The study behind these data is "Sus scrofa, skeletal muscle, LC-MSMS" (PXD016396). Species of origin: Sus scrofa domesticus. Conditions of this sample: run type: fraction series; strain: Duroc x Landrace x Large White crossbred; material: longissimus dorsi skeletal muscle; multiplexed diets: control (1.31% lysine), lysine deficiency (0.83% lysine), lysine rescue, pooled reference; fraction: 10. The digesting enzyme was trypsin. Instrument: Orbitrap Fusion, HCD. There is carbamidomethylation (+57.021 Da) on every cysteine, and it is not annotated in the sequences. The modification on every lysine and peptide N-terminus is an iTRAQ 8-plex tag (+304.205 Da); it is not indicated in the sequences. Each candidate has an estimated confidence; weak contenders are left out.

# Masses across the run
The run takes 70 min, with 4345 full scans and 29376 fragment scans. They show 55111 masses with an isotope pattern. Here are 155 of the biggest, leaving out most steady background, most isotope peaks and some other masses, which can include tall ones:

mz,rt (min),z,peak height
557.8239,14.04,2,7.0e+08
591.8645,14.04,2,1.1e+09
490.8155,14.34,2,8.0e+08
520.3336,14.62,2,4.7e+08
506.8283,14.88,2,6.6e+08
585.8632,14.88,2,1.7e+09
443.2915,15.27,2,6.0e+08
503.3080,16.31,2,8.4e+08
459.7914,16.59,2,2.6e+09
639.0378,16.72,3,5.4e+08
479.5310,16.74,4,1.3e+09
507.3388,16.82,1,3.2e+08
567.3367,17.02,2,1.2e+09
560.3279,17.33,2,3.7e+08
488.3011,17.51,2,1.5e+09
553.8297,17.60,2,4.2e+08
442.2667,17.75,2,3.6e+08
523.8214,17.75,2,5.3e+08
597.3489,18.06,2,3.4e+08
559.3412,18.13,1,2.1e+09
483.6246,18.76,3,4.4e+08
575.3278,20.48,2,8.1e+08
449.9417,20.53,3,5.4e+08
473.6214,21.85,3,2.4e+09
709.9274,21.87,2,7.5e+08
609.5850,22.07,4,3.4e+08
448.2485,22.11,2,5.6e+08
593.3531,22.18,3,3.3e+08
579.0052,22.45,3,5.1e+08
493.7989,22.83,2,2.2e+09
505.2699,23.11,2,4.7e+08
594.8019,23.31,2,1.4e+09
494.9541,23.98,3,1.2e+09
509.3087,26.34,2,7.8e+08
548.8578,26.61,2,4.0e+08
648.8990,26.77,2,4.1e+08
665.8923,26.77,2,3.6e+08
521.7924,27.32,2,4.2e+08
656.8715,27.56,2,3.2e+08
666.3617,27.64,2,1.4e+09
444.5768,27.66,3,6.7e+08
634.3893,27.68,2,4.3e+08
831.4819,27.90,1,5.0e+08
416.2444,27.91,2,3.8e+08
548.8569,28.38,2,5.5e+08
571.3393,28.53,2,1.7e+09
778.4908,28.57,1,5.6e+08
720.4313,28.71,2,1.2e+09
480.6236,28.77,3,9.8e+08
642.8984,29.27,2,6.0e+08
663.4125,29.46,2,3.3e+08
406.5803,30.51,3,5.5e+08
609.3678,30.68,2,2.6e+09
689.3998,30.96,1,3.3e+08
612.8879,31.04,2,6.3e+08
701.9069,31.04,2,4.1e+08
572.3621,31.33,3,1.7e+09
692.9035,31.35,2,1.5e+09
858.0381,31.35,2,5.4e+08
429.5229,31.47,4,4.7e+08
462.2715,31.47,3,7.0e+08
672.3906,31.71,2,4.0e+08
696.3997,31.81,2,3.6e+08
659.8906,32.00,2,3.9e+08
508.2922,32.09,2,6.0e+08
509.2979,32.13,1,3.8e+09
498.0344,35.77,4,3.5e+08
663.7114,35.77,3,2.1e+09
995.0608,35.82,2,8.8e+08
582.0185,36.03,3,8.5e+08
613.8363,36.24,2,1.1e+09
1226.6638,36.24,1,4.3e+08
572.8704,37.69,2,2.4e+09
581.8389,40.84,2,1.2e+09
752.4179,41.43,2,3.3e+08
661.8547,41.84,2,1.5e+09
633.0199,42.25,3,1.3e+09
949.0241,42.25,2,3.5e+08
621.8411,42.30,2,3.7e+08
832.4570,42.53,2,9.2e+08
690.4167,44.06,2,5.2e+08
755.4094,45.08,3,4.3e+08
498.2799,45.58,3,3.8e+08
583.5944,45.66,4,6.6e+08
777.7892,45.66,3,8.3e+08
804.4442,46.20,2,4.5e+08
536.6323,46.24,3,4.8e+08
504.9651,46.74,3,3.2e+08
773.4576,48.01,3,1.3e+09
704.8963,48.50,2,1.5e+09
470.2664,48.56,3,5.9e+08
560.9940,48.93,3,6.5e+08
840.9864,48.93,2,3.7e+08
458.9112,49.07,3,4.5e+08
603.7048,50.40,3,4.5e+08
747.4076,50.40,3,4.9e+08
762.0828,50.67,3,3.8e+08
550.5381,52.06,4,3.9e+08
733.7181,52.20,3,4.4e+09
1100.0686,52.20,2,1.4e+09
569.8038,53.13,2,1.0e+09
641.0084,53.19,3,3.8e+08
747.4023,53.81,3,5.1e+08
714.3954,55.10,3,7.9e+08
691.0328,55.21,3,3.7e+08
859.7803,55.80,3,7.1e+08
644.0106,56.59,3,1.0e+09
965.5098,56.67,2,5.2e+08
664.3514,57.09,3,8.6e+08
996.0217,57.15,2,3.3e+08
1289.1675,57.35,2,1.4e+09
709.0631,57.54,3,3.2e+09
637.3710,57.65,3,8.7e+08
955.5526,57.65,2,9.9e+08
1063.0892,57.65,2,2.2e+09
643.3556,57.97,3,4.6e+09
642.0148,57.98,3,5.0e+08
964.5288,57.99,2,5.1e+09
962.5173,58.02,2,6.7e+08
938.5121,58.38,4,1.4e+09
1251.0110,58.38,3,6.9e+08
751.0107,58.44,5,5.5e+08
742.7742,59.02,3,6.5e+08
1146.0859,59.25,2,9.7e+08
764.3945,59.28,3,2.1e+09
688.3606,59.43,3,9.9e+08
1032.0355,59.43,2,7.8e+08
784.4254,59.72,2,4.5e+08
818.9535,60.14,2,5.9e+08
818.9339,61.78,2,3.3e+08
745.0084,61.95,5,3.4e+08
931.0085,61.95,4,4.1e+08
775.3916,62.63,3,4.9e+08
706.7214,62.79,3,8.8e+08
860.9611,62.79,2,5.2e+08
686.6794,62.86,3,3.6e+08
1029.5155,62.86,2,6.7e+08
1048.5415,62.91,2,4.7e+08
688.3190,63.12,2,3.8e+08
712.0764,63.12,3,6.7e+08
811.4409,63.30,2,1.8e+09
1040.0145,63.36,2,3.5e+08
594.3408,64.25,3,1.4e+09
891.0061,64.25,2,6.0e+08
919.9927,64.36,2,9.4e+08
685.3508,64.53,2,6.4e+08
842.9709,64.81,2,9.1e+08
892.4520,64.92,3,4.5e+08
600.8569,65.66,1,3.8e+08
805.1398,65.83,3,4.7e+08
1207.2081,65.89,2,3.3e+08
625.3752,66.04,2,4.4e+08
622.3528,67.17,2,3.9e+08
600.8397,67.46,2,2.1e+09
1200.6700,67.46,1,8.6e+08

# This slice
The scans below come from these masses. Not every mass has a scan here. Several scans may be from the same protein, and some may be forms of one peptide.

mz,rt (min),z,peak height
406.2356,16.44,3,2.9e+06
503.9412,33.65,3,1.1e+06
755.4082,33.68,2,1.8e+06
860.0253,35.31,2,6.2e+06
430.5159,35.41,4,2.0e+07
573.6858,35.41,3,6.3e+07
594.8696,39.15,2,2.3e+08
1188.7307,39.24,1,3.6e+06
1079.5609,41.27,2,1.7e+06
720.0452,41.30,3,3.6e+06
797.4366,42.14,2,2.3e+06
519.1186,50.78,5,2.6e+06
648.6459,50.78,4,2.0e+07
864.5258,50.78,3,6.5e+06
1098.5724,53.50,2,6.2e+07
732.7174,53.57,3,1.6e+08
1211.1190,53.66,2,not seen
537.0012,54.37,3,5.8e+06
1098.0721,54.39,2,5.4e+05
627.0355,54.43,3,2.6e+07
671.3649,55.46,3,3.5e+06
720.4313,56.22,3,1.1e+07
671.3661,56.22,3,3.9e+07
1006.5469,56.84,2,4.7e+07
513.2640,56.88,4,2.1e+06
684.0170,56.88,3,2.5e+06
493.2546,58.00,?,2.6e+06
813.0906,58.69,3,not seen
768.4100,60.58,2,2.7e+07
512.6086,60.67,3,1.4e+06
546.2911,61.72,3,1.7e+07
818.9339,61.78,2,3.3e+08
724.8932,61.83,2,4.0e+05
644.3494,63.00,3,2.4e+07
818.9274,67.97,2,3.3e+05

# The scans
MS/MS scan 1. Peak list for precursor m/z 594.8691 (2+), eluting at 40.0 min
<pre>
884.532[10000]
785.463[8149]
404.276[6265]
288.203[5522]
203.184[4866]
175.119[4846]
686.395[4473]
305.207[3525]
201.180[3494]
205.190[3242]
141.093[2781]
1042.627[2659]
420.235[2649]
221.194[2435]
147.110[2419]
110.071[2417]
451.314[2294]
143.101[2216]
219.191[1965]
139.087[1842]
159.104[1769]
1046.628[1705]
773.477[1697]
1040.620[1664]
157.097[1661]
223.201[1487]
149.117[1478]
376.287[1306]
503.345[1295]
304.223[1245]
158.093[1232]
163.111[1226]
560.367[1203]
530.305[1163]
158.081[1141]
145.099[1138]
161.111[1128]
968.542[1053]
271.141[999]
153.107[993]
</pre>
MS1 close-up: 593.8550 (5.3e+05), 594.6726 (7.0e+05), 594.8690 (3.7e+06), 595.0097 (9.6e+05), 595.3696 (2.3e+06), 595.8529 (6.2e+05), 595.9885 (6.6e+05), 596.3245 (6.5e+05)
Best match: VVGVNIAGR (almost certain)
Labelled peaks:
| m/z | ion |
|---|---|
| 158.093 | y1-NH3 |
| 175.119 | y1 |
| 271.141 | internal GVN |
| 376.287 | a1 |
| 404.276 | b1 |
| 503.345 | b2 |
| 530.305 | y5 |
| 560.367 | b3 |
| 686.395 | y7 |
| 773.477 | b5 |
| 785.463 | y8 |

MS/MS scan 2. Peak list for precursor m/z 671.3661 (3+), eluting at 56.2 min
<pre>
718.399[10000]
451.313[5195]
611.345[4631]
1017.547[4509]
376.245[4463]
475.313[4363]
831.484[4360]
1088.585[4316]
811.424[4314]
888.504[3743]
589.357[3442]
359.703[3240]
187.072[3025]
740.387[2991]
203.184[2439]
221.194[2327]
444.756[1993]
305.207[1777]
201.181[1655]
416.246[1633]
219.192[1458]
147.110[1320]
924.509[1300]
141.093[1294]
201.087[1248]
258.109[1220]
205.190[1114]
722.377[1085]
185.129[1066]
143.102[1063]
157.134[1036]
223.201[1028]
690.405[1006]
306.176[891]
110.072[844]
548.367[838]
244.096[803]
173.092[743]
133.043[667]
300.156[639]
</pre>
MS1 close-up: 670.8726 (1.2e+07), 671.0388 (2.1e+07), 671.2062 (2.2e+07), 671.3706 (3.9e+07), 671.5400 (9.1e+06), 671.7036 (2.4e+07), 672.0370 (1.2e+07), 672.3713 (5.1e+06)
Best match: AVNELGEALAECK (almost certain)
Labelled peaks:
| m/z | ion |
|---|---|
| 133.043 | immonium C(cam) |
| 157.134 | internal AL-CO |
| 173.092 | internal EA-CO |
| 185.129 | internal AL |
| 187.072 | internal GE |
| 201.087 | internal EA |
| 258.109 | internal GEA |
| 300.156 | internal ELG |
| 306.176 | y2^2 |
| 376.245 | b1 |
| 451.313 | y1 |
| 475.313 | b2 |
| 589.357 | b3 |
| 611.345 | y2 |
| 690.405 | a4 |
| 718.399 | b4 |
| 722.377 | y3-H2O |
| 740.387 | y3 |
| 811.424 | y4 |
| 831.484 | b5 |
| 888.504 | b6 |
| 924.509 | y5 |
| 1017.547 | b7 |
| 1088.585 | b8 |

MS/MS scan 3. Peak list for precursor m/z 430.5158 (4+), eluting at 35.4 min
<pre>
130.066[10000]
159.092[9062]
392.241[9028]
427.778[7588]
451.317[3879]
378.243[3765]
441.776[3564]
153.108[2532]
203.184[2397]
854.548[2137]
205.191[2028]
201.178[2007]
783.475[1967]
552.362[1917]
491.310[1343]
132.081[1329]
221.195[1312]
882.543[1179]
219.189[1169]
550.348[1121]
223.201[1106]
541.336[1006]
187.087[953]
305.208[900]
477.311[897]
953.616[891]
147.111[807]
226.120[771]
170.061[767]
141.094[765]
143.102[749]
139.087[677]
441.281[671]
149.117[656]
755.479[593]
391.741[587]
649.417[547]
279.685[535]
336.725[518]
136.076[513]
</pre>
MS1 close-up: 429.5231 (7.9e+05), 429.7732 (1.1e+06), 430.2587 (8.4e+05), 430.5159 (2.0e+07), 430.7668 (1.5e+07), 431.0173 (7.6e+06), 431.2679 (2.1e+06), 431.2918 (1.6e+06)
Best match: PRPQVVWTK (almost certain)
Labelled peaks:
| m/z | ion |
|---|---|
| 159.092 | immonium W |
| 279.685 | b2^2 |
| 392.241 | b4^2 |
| 441.776 | b5^2 |
| 451.317 | y1 |
| 491.310 | b6^2 |
| 541.336 | b2-NH3 |
| 552.362 | y2 |
| 755.479 | a4 |
| 783.475 | b4 |
| 854.548 | a5 |
| 882.543 | b5 |

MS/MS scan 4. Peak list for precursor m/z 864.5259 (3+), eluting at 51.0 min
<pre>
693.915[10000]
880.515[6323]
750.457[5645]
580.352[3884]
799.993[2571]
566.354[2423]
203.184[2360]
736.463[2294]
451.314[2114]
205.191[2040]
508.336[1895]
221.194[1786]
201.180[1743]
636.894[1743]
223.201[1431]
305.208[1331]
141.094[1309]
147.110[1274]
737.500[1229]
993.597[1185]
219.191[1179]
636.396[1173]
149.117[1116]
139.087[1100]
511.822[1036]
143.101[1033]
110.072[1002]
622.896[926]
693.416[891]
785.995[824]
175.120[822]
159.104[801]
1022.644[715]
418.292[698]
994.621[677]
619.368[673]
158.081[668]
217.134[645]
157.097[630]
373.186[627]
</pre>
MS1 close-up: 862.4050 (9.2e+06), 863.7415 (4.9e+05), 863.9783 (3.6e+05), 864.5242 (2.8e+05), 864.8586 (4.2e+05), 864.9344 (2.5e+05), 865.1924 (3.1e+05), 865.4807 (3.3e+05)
Best match: KVGEHLNLVIPFQGK (almost certain)
Labelled peaks:
| m/z | ion |
|---|---|
| 110.072 | immonium H |
| 157.097 | internal VG |
| 373.186 | internal PFQ |
| 451.314 | y1 |
| 508.336 | y2 |
| 511.822 | b4^2 |
| 580.352 | b5^2 |
| 619.368 | y3-NH3 |
| 636.396 | y3 |
| 636.894 | b6^2 |
| 693.915 | b7^2 |
| 737.500 | b1 |
| 750.457 | b8^2 |
| 799.993 | b9^2 |
| 880.515 | y5 |
| 993.597 | y6 |
| 1022.644 | b4 |

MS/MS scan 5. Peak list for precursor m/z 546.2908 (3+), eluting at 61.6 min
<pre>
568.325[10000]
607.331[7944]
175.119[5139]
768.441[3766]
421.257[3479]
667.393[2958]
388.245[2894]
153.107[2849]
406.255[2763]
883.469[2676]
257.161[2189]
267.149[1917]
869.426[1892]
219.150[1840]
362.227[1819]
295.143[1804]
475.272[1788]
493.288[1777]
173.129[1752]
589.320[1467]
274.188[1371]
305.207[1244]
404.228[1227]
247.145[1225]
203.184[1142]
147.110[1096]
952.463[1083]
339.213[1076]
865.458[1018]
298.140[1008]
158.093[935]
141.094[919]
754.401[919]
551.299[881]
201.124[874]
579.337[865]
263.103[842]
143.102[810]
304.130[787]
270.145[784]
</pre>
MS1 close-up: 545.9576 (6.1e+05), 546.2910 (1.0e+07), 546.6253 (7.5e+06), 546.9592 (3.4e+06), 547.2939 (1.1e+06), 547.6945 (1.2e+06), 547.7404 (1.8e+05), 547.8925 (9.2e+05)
Best match: TSNFDTVFFVR (almost certain)
Labelled peaks:
| m/z | ion |
|---|---|
| 158.093 | y1-NH3 |
| 173.129 | internal TV-CO |
| 175.119 | y1 |
| 201.124 | internal TV |
| 219.150 | internal VF-CO |
| 247.145 | internal VF |
| 257.161 | y2-NH3 |
| 263.103 | internal FD |
| 267.149 | internal FF-CO |
| 274.188 | y2 |
| 295.143 | internal FF |
| 404.228 | y3-NH3 |
| 421.257 | y3 |
| 493.288 | b2 |
| 551.299 | y4-NH3 |
| 568.325 | y4 |
| 579.337 | a3 |
| 589.320 | b3-H2O |
| 607.331 | b3 |
| 667.393 | y5 |
| 754.401 | b4 |
| 768.441 | y6 |
| 865.458 | y7-H2O |
| 869.426 | b5 |
| 883.469 | y7 |
| 952.463 | b6-H2O |

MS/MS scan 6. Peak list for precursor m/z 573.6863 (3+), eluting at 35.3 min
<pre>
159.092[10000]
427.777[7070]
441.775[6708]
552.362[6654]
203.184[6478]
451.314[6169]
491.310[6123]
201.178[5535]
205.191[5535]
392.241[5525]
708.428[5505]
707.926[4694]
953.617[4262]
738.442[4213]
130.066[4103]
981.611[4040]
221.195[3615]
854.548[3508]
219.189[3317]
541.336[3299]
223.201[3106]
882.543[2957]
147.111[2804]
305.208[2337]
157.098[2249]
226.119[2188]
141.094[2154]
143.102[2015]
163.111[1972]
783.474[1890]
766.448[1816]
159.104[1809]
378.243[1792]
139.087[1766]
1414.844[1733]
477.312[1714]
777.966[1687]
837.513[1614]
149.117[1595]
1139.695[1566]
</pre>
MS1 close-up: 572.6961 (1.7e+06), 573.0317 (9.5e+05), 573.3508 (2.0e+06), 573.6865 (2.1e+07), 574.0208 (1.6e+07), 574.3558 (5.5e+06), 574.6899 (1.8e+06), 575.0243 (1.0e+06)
Same neutral mass as scan 3, at another charge and at about the same time. The peaks in common include scan 3's b4, b4^2, b5, b5^2, b6^2, y1 and y2.
Best match: PRPQVVWTK (almost certain)
Labelled peaks:
| m/z | ion |
|---|---|
| 159.092 | immonium W |
| 226.119 | internal PQ |
| 392.241 | b4^2 |
| 441.775 | b5^2 |
| 451.314 | y1 |
| 491.310 | b6^2 |
| 541.336 | b2-NH3 |
| 552.362 | y2 |
| 738.442 | y3 |
| 766.448 | b4-NH3 |
| 783.474 | b4 |
| 837.513 | y4 |
| 854.548 | a5 |
| 882.543 | b5 |
| 953.617 | a6 |
| 981.611 | b6 |

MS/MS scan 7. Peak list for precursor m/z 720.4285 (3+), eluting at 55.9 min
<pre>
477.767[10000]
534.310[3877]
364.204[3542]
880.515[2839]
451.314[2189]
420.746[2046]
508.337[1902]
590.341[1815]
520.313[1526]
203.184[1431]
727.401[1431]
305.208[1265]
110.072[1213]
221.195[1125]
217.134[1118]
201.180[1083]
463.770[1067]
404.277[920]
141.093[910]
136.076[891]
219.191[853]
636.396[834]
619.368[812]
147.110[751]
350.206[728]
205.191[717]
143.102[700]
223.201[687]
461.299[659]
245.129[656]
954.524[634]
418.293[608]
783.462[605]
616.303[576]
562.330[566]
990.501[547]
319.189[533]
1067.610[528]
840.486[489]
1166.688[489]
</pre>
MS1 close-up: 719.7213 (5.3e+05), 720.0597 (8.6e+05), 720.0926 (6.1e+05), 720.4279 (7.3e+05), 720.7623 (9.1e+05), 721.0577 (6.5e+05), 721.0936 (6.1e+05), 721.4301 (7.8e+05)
Relative to scan 4, this peptide measures about 432.29 Da lighter. Shared peaks include that scan's y1, y2, y3 and y5. Shifted by that mass, divided by the ion's charge: scan 4's b4 to 590.341 (b3 here), b5^2 to 364.204 (b4^2 here), b6^2 to 420.746 (b5^2 here), b7^2 to 477.767 (b6^2 here), b8^2 to 534.310 (b7^2 here).
Best match: VGEHLNLVIPFQGK (almost certain)
Labelled peaks:
| m/z | ion |
|---|---|
| 110.072 | immonium H |
| 217.134 | internal PF-CO |
| 245.129 | internal PF |
| 364.204 | b4^2 |
| 404.277 | b1 |
| 420.746 | b5^2 |
| 451.314 | y1 |
| 461.299 | b2 |
| 477.767 | b6^2 |
| 508.337 | y2 |
| 534.310 | b7^2 |
| 590.341 | b3 |
| 619.368 | y3-NH3 |
| 636.396 | y3 |
| 727.401 | b4 |
| 783.462 | y4 |
| 840.486 | b5 |
| 880.515 | y5 |
| 954.524 | b6 |
| 1067.610 | b7 |
| 1166.688 | b8 |

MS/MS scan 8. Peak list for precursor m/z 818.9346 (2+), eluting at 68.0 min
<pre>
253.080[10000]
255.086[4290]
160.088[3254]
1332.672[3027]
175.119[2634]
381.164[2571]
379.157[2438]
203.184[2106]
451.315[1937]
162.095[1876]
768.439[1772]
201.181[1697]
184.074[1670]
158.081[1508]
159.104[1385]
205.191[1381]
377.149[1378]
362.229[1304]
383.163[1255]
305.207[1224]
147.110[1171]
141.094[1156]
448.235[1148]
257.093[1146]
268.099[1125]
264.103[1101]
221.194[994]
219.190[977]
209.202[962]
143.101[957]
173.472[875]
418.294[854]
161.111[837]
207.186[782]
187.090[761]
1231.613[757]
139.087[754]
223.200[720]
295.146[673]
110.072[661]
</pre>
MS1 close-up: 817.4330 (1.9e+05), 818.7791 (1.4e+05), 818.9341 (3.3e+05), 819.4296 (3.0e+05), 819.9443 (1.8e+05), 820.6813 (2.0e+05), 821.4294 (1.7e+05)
Best match: TSNFDTVFFVR (highly likely)
Labelled peaks:
| m/z | ion |
|---|---|
| 175.119 | y1 |
| 768.439 | y6 |
| 1231.613 | y10 |

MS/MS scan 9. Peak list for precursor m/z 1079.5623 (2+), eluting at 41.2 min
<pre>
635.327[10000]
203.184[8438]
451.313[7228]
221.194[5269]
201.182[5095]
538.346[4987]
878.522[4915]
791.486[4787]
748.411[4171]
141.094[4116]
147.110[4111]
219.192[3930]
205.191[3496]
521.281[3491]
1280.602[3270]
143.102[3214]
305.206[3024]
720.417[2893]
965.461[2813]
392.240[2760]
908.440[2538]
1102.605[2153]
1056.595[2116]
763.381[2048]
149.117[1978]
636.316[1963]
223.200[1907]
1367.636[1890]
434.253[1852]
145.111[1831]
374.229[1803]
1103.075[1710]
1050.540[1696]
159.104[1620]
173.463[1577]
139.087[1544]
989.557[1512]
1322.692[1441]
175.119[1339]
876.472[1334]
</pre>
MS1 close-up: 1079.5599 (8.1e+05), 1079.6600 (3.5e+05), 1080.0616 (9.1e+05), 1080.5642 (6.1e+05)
Best match: SENICGLSDSPGVSK (almost certain)
Labelled peaks:
| m/z | ion |
|---|---|
| 392.240 | b1 |
| 451.313 | y1 |
| 521.281 | b2 |
| 538.346 | y2 |
| 635.327 | b3 |
| 720.417 | a4 |
| 748.411 | b4 |
| 791.486 | y5 |
| 878.522 | y6 |
| 908.440 | b5 |
| 965.461 | b6 |
| 1280.602 | b9 |
| 1367.636 | b10 |

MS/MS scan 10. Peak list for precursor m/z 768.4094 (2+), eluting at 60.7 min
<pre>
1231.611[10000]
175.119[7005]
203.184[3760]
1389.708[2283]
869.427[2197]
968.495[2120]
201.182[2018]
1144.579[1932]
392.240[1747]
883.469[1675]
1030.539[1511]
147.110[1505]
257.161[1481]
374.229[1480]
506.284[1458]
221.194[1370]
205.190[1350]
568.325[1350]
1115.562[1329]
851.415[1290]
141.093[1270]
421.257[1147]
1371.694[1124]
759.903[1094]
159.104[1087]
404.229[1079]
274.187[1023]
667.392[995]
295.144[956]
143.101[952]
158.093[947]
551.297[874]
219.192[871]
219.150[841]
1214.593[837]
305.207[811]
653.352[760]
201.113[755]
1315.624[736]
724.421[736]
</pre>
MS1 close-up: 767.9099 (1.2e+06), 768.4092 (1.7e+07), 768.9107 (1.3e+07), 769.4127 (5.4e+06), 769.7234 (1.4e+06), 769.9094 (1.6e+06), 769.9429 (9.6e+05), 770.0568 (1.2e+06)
Compared with scan 5, the neutral mass is about 101.05 Da lighter. Recurring here: that scan's y1, y2, y3, y4, y5 and y7. Moved by the same mass: that scan's b2 to 392.240 (b1 here), b3 to 506.284 (b2 here), b4 to 653.352 (b3 here).
Best match: SNFDTVFFVR (almost certain)
Labelled peaks:
| m/z | ion |
|---|---|
| 158.093 | y1-NH3 |
| 175.119 | y1 |
| 257.161 | y2-NH3 |
| 274.187 | y2 |
| 295.144 | internal FF |
| 392.240 | b1 |
| 404.229 | y3-NH3 |
| 421.257 | y3 |
| 506.284 | b2 |
| 551.297 | y4-NH3 |
| 568.325 | y4 |
| 653.352 | b3 |
| 667.392 | y5 |
| 759.903 | precursor-NH3^2 |
| 851.415 | b5-H2O |
| 869.427 | b5 |
| 883.469 | y7 |
| 968.495 | b6 |
| 1030.539 | y8 |
| 1115.562 | b7 |
| 1144.579 | y9 |

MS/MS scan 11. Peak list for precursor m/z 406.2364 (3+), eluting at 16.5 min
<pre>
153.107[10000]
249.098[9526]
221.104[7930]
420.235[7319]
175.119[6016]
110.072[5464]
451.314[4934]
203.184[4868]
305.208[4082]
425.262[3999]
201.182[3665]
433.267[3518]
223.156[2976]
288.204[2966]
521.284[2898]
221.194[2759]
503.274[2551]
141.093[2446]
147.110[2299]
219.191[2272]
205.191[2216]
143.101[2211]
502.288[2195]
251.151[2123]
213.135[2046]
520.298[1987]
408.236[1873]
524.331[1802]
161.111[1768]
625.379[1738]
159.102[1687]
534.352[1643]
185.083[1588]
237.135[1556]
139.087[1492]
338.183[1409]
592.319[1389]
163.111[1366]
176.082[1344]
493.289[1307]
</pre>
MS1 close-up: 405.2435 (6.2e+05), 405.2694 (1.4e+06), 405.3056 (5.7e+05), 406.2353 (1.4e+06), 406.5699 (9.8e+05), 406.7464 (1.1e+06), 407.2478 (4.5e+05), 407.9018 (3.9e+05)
Best match: DTATVHIR (almost certain)
Labelled peaks:
| m/z | ion |
|---|---|
| 110.072 | immonium H |
| 175.119 | y1 |
| 213.135 | y3^2 |
| 288.204 | y2 |
| 338.183 | internal TVH |
| 408.236 | y3-NH3 |
| 425.262 | y3 |
| 493.289 | a2 |
| 503.274 | b2-H2O |
| 521.284 | b2 |
| 524.331 | y4 |
| 625.379 | y5 |

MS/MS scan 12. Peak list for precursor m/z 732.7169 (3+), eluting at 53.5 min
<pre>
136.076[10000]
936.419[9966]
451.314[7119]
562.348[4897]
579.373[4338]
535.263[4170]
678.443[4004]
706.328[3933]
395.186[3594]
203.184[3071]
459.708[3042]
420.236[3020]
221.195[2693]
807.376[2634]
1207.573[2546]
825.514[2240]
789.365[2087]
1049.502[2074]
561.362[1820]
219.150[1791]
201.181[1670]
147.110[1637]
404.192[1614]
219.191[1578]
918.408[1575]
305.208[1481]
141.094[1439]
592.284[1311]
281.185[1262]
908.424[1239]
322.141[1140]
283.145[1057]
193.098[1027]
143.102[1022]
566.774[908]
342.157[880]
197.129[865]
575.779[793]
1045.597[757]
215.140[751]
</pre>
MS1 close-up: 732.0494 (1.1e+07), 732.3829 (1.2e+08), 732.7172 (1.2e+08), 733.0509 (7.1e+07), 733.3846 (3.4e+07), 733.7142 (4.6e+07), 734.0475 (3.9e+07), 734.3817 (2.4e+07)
Best match: DDGNTEITGYFVQK picked at isotope +1 (almost certain)
Labelled peaks:
| m/z | ion |
|---|---|
| 136.076 | immonium Y |
| 197.129 | internal IT-H2O |
| 215.140 | internal IT |
| 322.141 | internal TGY |
| 420.236 | b1 |
| 451.314 | y1 |
| 535.263 | b2 |
| 561.362 | y2-H2O |
| 562.348 | y2-NH3 |
| 579.373 | y2 |
| 592.284 | b3 |
| 678.443 | y3 |
| 706.328 | b4 |
| 789.365 | b5-H2O |
| 807.376 | b5 |
| 825.514 | y4 |
| 908.424 | a6 |
| 918.408 | b6-H2O |
| 936.419 | b6 |
| 1045.597 | y6 |
| 1049.502 | b7 |
| 1207.573 | b9 |

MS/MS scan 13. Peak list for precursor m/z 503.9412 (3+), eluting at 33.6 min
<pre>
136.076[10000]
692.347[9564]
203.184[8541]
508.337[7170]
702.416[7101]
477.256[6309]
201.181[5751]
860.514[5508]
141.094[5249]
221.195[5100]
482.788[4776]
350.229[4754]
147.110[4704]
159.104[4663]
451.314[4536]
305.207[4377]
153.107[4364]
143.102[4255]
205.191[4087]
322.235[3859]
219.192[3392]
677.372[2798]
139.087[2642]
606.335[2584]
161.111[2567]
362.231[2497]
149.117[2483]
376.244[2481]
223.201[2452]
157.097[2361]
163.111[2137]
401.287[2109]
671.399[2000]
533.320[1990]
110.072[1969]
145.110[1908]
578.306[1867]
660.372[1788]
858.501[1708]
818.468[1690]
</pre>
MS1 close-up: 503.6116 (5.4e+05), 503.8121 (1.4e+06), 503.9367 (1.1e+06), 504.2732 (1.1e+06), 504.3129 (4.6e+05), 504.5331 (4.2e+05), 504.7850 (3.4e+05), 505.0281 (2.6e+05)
Best match: GDTNFYGK (almost certain)
Labelled peaks:
| m/z | ion |
|---|---|
| 136.076 | immonium Y |
| 362.231 | b1 |
| 451.314 | y1 |
| 477.256 | b2 |
| 508.337 | y2 |
| 578.306 | b3 |
| 671.399 | y3 |
| 692.347 | b4 |
| 818.468 | y4 |

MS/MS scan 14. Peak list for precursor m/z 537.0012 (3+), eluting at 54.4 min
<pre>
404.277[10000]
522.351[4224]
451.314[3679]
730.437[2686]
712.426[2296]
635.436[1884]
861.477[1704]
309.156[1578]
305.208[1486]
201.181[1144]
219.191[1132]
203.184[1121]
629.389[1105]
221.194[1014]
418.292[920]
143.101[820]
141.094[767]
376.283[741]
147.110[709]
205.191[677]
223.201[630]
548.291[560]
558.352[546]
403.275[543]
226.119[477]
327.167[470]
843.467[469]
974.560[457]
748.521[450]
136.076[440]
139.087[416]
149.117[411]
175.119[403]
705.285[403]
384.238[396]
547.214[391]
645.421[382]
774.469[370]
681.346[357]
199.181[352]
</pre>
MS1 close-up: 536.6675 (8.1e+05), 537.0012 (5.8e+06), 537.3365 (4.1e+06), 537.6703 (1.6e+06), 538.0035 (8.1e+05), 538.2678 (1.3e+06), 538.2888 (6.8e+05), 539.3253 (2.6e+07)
Best match: VPGATMLLAK (almost certain)
Labelled peaks:
| m/z | ion |
|---|---|
| 226.119 | internal PGA |
| 327.167 | internal PGAT |
| 376.283 | a1 |
| 404.277 | b1 |
| 451.314 | y1 |
| 522.351 | y2 |
| 558.352 | b3 |
| 629.389 | b4 |
| 635.436 | y3 |
| 712.426 | b5-H2O |
| 730.437 | b5 |
| 748.521 | y4 |
| 843.467 | b6-H2O |
| 861.477 | b6 |
| 974.560 | b7 |

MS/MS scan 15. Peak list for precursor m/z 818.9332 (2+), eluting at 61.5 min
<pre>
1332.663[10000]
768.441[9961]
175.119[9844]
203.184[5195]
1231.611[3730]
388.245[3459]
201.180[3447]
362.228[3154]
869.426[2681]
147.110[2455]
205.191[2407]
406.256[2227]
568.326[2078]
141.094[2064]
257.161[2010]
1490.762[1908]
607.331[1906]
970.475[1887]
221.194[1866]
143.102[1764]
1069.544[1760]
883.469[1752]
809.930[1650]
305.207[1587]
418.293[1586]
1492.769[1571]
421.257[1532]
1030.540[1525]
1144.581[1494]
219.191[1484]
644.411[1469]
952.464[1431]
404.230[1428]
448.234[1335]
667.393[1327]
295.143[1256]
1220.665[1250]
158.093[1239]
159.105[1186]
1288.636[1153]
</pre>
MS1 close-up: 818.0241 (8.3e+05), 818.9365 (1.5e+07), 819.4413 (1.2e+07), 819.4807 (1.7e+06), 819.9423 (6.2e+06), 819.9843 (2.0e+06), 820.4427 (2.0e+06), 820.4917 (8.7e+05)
Same neutral mass as scan 5, in a different charge state and at about the same time. The peaks in common include scan 5's b3, b5, y1, y3, y4, y5, y6 and y7.
Best match: TSNFDTVFFVR (almost certain)
Labelled peaks:
| m/z | ion |
|---|---|
| 158.093 | y1-NH3 |
| 175.119 | y1 |
| 257.161 | y2-NH3 |
| 295.143 | internal FF |
| 404.230 | y3-NH3 |
| 406.256 | b1 |
| 421.257 | y3 |
| 568.326 | y4 |
| 607.331 | b3 |
| 667.393 | y5 |
| 768.441 | y6 |
| 809.930 | precursor-H2O^2 |
| 869.426 | b5 |
| 883.469 | y7 |
| 952.464 | b6-H2O |
| 970.475 | b6 |
| 1030.540 | y8 |
| 1069.544 | b7 |
| 1144.581 | y9 |
| 1231.611 | y10 |

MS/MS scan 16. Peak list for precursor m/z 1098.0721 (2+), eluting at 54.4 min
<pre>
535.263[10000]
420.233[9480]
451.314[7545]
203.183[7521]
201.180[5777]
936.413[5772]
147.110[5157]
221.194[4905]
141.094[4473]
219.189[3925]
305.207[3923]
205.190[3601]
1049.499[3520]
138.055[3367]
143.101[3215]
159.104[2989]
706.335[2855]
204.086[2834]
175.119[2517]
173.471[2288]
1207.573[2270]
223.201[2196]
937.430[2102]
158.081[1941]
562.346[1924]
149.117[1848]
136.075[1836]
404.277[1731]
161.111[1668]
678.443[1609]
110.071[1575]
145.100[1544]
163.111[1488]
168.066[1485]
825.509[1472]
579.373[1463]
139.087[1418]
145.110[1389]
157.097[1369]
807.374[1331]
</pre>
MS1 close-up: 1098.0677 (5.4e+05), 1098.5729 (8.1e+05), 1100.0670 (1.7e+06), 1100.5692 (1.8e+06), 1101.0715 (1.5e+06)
Best match: DDGNTEITGYFVQK (almost certain)
Labelled peaks:
| m/z | ion |
|---|---|
| 136.075 | immonium Y |
| 420.233 | b1 |
| 451.314 | y1 |
| 535.263 | b2 |
| 562.346 | y2-NH3 |
| 579.373 | y2 |
| 678.443 | y3 |
| 706.335 | b4 |
| 807.374 | b5 |
| 825.509 | y4 |
| 936.413 | b6 |
| 1049.499 | b7 |
| 1207.573 | b9 |

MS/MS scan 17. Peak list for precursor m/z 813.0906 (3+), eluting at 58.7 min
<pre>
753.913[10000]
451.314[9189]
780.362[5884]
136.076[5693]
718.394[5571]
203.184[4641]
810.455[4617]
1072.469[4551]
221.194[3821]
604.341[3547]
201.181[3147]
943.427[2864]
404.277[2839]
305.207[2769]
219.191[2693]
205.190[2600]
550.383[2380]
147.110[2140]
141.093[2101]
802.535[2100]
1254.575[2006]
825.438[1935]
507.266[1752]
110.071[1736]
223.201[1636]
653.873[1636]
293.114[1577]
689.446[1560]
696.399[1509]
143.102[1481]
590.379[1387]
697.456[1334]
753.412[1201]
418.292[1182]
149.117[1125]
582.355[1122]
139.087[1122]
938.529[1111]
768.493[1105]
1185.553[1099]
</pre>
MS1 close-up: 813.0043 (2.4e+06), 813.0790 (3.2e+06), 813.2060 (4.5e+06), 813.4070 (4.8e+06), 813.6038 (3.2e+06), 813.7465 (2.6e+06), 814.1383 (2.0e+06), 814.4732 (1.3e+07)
Best match: SDSGEYELSVQIENMK (highly likely)
Labelled peaks:
| m/z | ion |
|---|---|
| 136.076 | immonium Y |
| 451.314 | y1 |
| 507.266 | b2 |
| 582.355 | y2 |
| 696.399 | y3 |
| 780.362 | b5 |
| 825.438 | y4 |
| 938.529 | y5 |
| 943.427 | b6 |
| 1072.469 | b7 |
| 1185.553 | b8 |
| 1254.575 | b9-H2O |

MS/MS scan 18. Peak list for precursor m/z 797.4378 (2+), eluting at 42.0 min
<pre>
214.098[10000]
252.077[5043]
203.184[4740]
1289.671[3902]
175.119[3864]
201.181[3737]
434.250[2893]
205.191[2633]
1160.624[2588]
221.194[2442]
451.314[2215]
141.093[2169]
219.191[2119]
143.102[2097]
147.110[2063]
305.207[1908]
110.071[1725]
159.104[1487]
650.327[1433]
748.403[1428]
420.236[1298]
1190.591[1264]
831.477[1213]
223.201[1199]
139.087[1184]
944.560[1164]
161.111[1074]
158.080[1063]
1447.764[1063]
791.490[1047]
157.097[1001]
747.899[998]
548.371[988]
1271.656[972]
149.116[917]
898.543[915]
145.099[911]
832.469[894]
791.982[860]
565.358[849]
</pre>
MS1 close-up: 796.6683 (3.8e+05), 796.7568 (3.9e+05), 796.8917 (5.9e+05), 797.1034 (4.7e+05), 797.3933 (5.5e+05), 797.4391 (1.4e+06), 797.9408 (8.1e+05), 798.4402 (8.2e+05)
Best match: ESEINTTLQVR (highly likely)
Labelled peaks:
| m/z | ion |
|---|---|
| 175.119 | y1 |
| 434.250 | b1 |
| 650.327 | b3 |
| 831.477 | y7 |
| 944.560 | y8 |
| 1160.624 | y10 |

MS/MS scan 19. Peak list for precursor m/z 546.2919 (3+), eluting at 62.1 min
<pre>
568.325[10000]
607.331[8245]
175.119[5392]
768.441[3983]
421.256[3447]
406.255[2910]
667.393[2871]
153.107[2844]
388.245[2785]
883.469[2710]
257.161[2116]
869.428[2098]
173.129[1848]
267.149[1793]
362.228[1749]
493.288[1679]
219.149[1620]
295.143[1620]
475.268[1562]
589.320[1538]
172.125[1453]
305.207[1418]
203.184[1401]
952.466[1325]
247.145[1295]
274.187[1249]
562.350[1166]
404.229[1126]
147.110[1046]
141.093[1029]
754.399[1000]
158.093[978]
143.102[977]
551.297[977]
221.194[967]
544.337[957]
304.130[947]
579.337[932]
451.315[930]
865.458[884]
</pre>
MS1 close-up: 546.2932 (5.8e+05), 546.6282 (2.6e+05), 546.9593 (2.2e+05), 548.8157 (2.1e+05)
The same neutral mass as scan 15, in a different charge state. Shared peaks include scan 15's b3, b5, y1, y3, y4, y5, y6 and y7.
Best match: TSNFDTVFFVR (almost certain)
Labelled peaks:
| m/z | ion |
|---|---|
| 158.093 | y1-NH3 |
| 175.119 | y1 |
| 219.149 | internal VF-CO |
| 247.145 | internal VF |
| 257.161 | y2-NH3 |
| 267.149 | internal FF-CO |
| 274.187 | y2 |
| 295.143 | internal FF |
| 404.229 | y3-NH3 |
| 406.255 | b1 |
| 421.256 | y3 |
| 493.288 | b2 |
| 551.297 | y4-NH3 |
| 568.325 | y4 |
| 579.337 | a3 |
| 589.320 | b3-H2O |
| 607.331 | b3 |
| 667.393 | y5 |
| 754.399 | b4 |
| 768.441 | y6 |
| 865.458 | y7-H2O |
| 869.428 | b5 |
| 883.469 | y7 |
| 952.466 | b6-H2O |

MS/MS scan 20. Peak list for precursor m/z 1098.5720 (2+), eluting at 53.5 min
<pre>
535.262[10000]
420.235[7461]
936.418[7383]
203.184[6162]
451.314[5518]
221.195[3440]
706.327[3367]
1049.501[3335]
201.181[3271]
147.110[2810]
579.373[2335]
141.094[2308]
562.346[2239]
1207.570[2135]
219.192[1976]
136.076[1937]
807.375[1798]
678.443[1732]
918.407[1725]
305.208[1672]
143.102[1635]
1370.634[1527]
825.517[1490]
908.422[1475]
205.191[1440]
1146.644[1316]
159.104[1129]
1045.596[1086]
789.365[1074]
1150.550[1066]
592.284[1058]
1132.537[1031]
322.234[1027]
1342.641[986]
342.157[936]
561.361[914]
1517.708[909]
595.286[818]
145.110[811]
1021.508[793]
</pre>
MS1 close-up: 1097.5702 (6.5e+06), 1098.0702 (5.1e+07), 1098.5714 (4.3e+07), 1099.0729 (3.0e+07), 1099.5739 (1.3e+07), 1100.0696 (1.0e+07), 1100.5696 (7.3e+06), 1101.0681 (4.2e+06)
Best match: DDGNTEITGYFVQK picked at isotope +1 (almost certain)
Labelled peaks:
| m/z | ion |
|---|---|
| 136.076 | immonium Y |
| 420.235 | b1 |
| 451.314 | y1 |
| 535.262 | b2 |
| 561.361 | y2-H2O |
| 562.346 | y2-NH3 |
| 579.373 | y2 |
| 592.284 | b3 |
| 678.443 | y3 |
| 706.327 | b4 |
| 789.365 | b5-H2O |
| 807.375 | b5 |
| 825.517 | y4 |
| 908.422 | a6 |
| 918.407 | b6-H2O |
| 936.418 | b6 |
| 1021.508 | a7 |
| 1045.596 | y6 |
| 1049.501 | b7 |
| 1132.537 | b8-H2O |
| 1146.644 | y7 |
| 1150.550 | b8 |
| 1207.570 | b9 |
| 1342.641 | a10 |
| 1370.634 | b10 |
| 1517.708 | b11 |

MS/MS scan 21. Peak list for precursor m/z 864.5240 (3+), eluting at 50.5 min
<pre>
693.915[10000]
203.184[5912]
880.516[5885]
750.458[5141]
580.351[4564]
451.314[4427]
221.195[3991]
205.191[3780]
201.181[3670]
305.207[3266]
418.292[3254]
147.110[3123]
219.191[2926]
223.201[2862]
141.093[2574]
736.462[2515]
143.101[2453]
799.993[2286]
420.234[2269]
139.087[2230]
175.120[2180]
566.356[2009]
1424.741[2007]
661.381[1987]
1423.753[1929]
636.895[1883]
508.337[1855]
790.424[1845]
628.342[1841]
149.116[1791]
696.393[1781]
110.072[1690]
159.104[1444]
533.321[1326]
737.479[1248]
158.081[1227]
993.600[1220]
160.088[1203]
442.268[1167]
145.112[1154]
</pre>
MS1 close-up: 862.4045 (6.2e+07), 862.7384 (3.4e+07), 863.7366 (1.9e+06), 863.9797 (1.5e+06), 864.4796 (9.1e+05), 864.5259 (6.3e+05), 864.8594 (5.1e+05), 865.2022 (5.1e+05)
The same precursor as scan 4. Shared peaks include scan 4's b6^2, b7^2, b8^2, b9^2, y1, y2, y5 and y6.
Best match: KVGEHLNLVIPFQGK (almost certain)
Labelled peaks:
| m/z | ion |
|---|---|
| 110.072 | immonium H |
| 451.314 | y1 |
| 508.337 | y2 |
| 580.351 | b5^2 |
| 636.895 | b6^2 |
| 693.915 | b7^2 |
| 750.458 | b8^2 |
| 799.993 | b9^2 |
| 880.516 | y5 |
| 993.600 | y6 |

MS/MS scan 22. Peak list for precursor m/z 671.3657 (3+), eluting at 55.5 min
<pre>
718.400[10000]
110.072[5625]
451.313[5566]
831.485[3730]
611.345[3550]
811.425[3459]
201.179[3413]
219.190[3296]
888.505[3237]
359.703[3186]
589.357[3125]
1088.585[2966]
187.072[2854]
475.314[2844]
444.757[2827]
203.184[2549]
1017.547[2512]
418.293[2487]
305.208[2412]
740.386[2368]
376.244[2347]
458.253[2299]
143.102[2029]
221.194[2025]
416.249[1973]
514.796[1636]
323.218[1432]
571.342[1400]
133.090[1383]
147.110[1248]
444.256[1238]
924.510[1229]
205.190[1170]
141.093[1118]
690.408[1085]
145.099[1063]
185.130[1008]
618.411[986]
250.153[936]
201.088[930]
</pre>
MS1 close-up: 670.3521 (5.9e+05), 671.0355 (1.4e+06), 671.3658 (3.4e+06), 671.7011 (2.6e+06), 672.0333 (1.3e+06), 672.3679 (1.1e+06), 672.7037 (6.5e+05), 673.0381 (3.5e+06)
Same precursor as scan 2. The peaks in common include scan 2's b6, b7, b8, y1, y2, y3, y4 and y5.
Best match: AVNELGEALAECK (almost certain)
Labelled peaks:
| m/z | ion |
|---|---|
| 187.072 | internal GE |
| 201.088 | internal EA |
| 376.244 | b1 |
| 451.313 | y1 |
| 475.314 | b2 |
| 571.342 | b3-H2O |
| 589.357 | b3 |
| 611.345 | y2 |
| 690.408 | a4 |
| 718.400 | b4 |
| 740.386 | y3 |
| 811.425 | y4 |
| 831.485 | b5 |
| 888.505 | b6 |
| 924.510 | y5 |
| 1017.547 | b7 |
| 1088.585 | b8 |

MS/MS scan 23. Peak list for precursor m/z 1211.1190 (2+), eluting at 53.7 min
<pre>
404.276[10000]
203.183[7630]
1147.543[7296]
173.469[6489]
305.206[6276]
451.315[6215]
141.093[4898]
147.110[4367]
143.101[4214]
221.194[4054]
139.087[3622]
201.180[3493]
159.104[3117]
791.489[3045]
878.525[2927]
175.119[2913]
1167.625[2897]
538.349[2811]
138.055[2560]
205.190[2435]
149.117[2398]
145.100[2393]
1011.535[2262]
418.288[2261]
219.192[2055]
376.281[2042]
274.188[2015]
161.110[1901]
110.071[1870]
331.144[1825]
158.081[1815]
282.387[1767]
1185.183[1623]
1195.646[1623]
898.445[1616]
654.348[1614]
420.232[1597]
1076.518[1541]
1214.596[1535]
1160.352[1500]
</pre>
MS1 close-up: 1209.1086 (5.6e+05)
Relative to scan 9, the neutral mass is about 263.11 Da heavier. Shared peaks include scan 9's y1, y2, y5 and y6. Shifted by that mass: that scan's b3 to 898.445 (b5 here), b4 to 1011.535 (b6 here).
Best match: VYSEN[Deamidated]ICGLSDSPGVSK (more likely than not)
Labelled peaks:
| m/z | ion |
|---|---|
| 331.144 | internal ICG |
| 376.281 | a1 |
| 404.276 | b1 |
| 451.315 | y1 |
| 538.349 | y2 |
| 791.489 | y5 |
| 878.525 | y6 |
| 898.445 | b5 |
| 1011.535 | b6 |

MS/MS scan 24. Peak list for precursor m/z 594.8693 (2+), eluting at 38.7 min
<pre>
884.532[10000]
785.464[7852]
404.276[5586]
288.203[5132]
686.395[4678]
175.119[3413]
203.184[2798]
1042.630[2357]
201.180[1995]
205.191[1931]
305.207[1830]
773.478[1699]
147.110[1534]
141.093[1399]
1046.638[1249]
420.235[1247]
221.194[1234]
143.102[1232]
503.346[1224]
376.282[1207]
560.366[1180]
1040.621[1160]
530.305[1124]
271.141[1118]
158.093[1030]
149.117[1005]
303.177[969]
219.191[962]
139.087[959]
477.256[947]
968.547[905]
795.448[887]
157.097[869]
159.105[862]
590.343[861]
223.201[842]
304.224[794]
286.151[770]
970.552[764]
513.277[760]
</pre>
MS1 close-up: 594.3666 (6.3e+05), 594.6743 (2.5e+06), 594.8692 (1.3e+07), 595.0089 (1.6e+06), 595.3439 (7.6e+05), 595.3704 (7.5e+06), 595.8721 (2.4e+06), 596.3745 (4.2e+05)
Same precursor as scan 1. The peaks in common include scan 1's b1, b2, b3, b5, y1, y5, y7 and y8.
Best match: VVGVNIAGR (almost certain)
Labelled peaks:
| m/z | ion |
|---|---|
| 157.097 | internal VG |
| 158.093 | y1-NH3 |
| 175.119 | y1 |
| 271.141 | internal GVN |
| 286.151 | y3-NH3 |
| 303.177 | y3 |
| 376.282 | a1 |
| 404.276 | b1 |
| 503.346 | b2 |
| 513.277 | y5-NH3 |
| 530.305 | y5 |
| 560.366 | b3 |
| 686.395 | y7 |
| 773.478 | b5 |
| 785.464 | y8 |

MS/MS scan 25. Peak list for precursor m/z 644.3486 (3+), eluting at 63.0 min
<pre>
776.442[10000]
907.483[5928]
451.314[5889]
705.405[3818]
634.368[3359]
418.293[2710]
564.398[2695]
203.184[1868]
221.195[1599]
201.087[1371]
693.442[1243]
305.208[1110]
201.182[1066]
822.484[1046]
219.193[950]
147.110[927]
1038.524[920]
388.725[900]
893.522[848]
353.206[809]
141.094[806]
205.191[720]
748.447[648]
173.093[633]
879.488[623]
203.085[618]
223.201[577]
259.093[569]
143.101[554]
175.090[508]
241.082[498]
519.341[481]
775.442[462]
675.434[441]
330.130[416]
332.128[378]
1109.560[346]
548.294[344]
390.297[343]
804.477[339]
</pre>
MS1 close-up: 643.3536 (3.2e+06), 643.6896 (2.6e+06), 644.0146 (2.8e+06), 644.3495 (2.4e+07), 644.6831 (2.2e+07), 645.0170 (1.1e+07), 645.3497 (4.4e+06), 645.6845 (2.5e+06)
Best match: ITDDM[Oxidation]DQVELK (almost certain)
Labelled peaks:
| m/z | ion |
|---|---|
| 390.297 | a1 |
| 418.293 | b1 |
| 451.314 | y1 |
| 519.341 | b2 |
| 564.398 | y2 |
| 634.368 | b3 |
| 675.434 | y3-H2O |
| 693.442 | y3 |

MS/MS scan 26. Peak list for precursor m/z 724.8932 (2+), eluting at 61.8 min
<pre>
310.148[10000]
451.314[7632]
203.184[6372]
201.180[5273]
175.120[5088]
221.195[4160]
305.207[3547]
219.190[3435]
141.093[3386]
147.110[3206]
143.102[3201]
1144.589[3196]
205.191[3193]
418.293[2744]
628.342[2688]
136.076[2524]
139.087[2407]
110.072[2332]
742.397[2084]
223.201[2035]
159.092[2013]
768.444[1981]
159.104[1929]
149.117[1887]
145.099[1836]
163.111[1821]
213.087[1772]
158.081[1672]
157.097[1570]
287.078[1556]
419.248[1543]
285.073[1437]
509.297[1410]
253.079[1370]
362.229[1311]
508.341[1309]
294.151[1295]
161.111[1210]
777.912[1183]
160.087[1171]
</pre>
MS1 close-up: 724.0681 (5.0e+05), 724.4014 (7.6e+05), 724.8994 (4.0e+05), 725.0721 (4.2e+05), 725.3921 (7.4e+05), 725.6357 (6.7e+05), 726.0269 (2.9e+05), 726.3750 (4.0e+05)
Best match: NFDTVFFVR (about even)
Labelled peaks:
| m/z | ion |
|---|---|
| 175.120 | y1 |
| 419.248 | b1 |
| 768.444 | y6 |

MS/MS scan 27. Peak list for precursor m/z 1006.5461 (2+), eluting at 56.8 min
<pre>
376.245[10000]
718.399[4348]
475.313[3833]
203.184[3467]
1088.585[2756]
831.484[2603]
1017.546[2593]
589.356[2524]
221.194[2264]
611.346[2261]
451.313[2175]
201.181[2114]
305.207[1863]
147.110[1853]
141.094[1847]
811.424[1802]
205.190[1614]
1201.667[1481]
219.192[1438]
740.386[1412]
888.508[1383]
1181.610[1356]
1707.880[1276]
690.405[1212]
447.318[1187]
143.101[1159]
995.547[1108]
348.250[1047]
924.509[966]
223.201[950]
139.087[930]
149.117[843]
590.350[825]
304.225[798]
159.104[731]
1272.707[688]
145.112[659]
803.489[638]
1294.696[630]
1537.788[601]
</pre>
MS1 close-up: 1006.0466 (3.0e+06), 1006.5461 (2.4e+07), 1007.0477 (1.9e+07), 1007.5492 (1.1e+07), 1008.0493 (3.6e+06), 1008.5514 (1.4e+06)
Same neutral mass as scan 2, at another charge. The peaks in common include that scan's b6, b7, b8, y1, y2, y3, y4 and y5.
Best match: AVNELGEALAECK (almost certain)
Labelled peaks:
| m/z | ion |
|---|---|
| 348.250 | a1 |
| 376.245 | b1 |
| 447.318 | a2 |
| 451.313 | y1 |
| 475.313 | b2 |
| 589.356 | b3 |
| 611.346 | y2 |
| 690.405 | a4 |
| 718.399 | b4 |
| 740.386 | y3 |
| 803.489 | a5 |
| 811.424 | y4 |
| 831.484 | b5 |
| 888.508 | b6 |
| 924.509 | y5 |
| 995.547 | y6 |
| 1017.546 | b7 |
| 1088.585 | b8 |
| 1181.610 | y8 |
| 1201.667 | b9 |
| 1272.707 | b10 |
| 1294.696 | y9 |
| 1537.788 | y11 |

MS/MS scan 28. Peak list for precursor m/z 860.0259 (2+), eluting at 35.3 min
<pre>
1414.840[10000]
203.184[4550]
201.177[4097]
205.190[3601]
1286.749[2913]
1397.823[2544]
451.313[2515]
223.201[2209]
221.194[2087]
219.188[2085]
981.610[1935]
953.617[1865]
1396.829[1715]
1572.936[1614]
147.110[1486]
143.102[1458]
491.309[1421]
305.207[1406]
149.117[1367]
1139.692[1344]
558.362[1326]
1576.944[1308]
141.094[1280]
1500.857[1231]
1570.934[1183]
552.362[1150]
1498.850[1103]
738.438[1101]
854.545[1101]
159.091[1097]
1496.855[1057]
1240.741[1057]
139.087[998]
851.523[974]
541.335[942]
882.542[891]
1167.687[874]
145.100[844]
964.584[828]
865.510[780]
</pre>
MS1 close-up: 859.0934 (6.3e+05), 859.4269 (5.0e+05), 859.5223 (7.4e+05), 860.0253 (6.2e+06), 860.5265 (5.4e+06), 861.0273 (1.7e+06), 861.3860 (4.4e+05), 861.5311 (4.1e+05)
Same neutral mass as scan 6, at another charge and at about the same time. The peaks in common include scan 6's b5, b6, b6^2, y1, y2 and y3.
Best match: PRPQVVWTK (almost certain)
Labelled peaks:
| m/z | ion |
|---|---|
| 159.091 | immonium W |
| 451.313 | y1 |
| 491.309 | b6^2 |
| 541.335 | b2-NH3 |
| 552.362 | y2 |
| 558.362 | b2 |
| 738.438 | y3 |
| 851.523 | precursor-NH3^2 |
| 854.545 | a5 |
| 865.510 | b5-NH3 |
| 882.542 | b5 |
| 953.617 | a6 |
| 964.584 | b6-NH3 |
| 981.610 | b6 |
| 1139.692 | a7 |
| 1167.687 | b7 |

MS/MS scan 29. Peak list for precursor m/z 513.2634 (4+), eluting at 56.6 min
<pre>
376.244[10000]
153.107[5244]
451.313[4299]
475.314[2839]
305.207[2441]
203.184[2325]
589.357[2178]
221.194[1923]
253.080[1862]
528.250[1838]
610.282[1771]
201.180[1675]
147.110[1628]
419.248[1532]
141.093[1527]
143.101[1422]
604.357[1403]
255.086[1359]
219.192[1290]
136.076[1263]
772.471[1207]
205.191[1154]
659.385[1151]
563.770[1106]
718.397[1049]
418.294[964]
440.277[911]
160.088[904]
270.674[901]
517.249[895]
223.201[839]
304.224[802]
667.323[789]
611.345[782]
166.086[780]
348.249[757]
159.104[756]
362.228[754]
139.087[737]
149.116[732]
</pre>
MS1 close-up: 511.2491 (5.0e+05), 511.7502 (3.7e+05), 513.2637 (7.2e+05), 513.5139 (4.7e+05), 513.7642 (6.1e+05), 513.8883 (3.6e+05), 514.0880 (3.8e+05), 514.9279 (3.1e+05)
Against scan 27, the neutral mass is about 37.95 Da heavier. Recurring here: scan 27's b1, b2, b3, b4, y1 and y2.
Best match: AVNELGEALAECK plus a calcium ion in place of two protons (+37.947 Da), site not determined (highly likely)
Labelled peaks:
| m/z | ion |
|---|---|
| 348.249 | a1 |
| 376.244 | b1 |
| 451.313 | y1 |
| 475.314 | b2 |
| 517.249 | y6^2 |
| 589.357 | b3 |
| 610.282 | y8^2 |
| 611.345 | y2 |
| 718.397 | b4 |

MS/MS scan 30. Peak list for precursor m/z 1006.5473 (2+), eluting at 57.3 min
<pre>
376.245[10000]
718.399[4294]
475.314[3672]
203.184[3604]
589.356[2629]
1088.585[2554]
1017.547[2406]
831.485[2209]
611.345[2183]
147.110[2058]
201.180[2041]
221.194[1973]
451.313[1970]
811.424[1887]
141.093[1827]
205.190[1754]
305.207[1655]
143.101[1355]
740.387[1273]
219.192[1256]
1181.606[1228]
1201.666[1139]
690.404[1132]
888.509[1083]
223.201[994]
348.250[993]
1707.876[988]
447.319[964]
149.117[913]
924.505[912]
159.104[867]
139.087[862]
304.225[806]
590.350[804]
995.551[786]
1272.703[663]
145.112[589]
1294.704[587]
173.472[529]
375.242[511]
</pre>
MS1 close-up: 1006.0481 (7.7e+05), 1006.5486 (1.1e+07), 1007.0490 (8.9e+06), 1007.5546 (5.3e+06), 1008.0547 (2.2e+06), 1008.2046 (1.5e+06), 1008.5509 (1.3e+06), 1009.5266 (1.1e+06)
The same precursor as scan 27. Shared peaks include scan 27's y1, y2, y3, y4, y5, y6, y8 and y9.
Best match: AVNELGEALAECK (almost certain)
Labelled peaks:
| m/z | ion |
|---|---|
| 348.250 | a1 |
| 376.245 | b1 |
| 447.319 | a2 |
| 451.313 | y1 |
| 475.314 | b2 |
| 589.356 | b3 |
| 611.345 | y2 |
| 690.404 | a4 |
| 718.399 | b4 |
| 740.387 | y3 |
| 811.424 | y4 |
| 831.485 | b5 |
| 888.509 | b6 |
| 924.505 | y5 |
| 995.551 | y6 |
| 1017.547 | b7 |
| 1088.585 | b8 |
| 1181.606 | y8 |
| 1201.666 | b9 |
| 1272.703 | b10 |
| 1294.704 | y9 |

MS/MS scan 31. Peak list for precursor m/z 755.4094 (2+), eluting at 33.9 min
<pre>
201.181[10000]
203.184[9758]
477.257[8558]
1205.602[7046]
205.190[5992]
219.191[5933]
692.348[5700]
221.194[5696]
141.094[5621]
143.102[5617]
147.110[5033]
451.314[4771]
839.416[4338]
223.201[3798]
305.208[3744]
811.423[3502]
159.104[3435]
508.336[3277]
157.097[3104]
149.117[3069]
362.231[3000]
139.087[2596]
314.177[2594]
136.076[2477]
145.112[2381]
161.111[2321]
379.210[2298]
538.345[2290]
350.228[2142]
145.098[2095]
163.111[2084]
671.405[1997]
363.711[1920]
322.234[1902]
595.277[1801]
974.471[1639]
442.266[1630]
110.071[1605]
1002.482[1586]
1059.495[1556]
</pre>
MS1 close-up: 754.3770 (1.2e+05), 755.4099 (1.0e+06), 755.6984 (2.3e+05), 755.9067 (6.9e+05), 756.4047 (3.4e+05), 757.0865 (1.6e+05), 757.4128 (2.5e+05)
Same neutral mass as scan 13, at another charge and at about the same time. Shared peaks include scan 13's b1, b2, b4, y1, y2 and y3.
Best match: GDTNFYGK (almost certain)
Labelled peaks:
| m/z | ion |
|---|---|
| 136.076 | immonium Y |
| 305.208 | cleaved tag |
| 362.231 | b1 |
| 451.314 | y1 |
| 477.257 | b2 |
| 508.336 | y2 |
| 671.405 | y3 |
| 692.348 | b4 |
| 811.423 | a5 |
| 839.416 | b5 |
| 1002.482 | b6 |
| 1059.495 | b7 |

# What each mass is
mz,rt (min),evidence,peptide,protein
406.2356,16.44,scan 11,DTATVHIR,MYBPC2
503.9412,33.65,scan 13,GDTNFYGK,ALDH6A1
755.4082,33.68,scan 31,GDTNFYGK,ALDH6A1
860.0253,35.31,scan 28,PRPQVVWTK,MYBPC2
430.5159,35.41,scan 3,PRPQVVWTK,MYBPC2
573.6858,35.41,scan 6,PRPQVVWTK,MYBPC2
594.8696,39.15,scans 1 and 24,VVGVNIAGR,MYBPC2
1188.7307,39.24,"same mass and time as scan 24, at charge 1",VVGVNIAGR,MYBPC2
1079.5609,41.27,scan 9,SENICGLSDSPGVSK,MYBPC2
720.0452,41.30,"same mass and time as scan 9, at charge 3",SENICGLSDSPGVSK,MYBPC2
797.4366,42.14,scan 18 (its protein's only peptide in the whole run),ESEINTTLQVR,MICU2 (rests on one peptide)
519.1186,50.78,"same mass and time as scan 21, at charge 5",KVGEHLNLVIPFQGK,MYBPC2
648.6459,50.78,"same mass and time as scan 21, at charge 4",KVGEHLNLVIPFQGK,MYBPC2
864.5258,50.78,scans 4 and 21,KVGEHLNLVIPFQGK,MYBPC2
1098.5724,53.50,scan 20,DDGNTEITGYFVQK picked at isotope +1,MYBPC2
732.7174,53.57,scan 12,DDGNTEITGYFVQK picked at isotope +1,MYBPC2
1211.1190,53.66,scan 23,VYSEN[Deamidated]ICGLSDSPGVSK (uncertain),"MYBPC2, if the peptide is right"
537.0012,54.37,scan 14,VPGATMLLAK,ALDH6A1
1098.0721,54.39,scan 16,DDGNTEITGYFVQK,MYBPC2
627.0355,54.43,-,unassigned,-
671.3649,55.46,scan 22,AVNELGEALAECK,MYBPC2
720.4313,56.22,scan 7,VGEHLNLVIPFQGK,MYBPC2
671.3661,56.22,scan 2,AVNELGEALAECK,MYBPC2
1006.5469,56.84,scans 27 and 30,AVNELGEALAECK,MYBPC2
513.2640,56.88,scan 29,AVNELGEALAECK with a calcium ion in place of two protons (+37.947 Da) (unlocalised),MYBPC2
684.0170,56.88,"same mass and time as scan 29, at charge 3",AVNELGEALAECK with a calcium ion in place of two protons (+37.947 Da) (unlocalised),MYBPC2
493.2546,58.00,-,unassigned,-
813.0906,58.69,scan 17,SDSGEYELSVQIENMK,MYBPC2
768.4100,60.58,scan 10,SNFDTVFFVR,MYBPC2
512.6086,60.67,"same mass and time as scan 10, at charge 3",SNFDTVFFVR,MYBPC2
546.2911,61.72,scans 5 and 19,TSNFDTVFFVR,MYBPC2
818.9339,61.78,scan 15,TSNFDTVFFVR,MYBPC2
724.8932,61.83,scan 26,NFDTVFFVR (only a guess),"MYBPC2, if the peptide is right"
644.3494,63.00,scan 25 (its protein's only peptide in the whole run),ITDDM[Oxidation]DQVELK,DnaJ heat shock protein family (Hsp40) member A4 (A0A8D1HV67) (rests on one peptide)
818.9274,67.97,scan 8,TSNFDTVFFVR,MYBPC2

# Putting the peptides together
- Scans 1, 2, 3, 4, 5, 6, 7, 8, 9, 10, 11, 12, 15, 16, 17, 19, 20, 21, 22, 24, 27, 28, 29 and 30: 11 peptides of Myosin-binding protein C, fast-type (MYBPC2, A0A8D1P080). These scans cover residues 810-818, 896-919, 933-943, 948-971, 1001-1014, 1051-1065 and 1165-1177 of its 1184 residues. Scans 23 and 26 may belong here too.
- Scans 13, 14 and 31: 2 peptides of Methylmalonate-semialdehyde/malonate-semialdehyde dehydrogenase [acylating], mitochondrial (ALDH6A1, A0A8D1DYX8). These scans cover residues 213-222 and 492-499 of its 534 residues.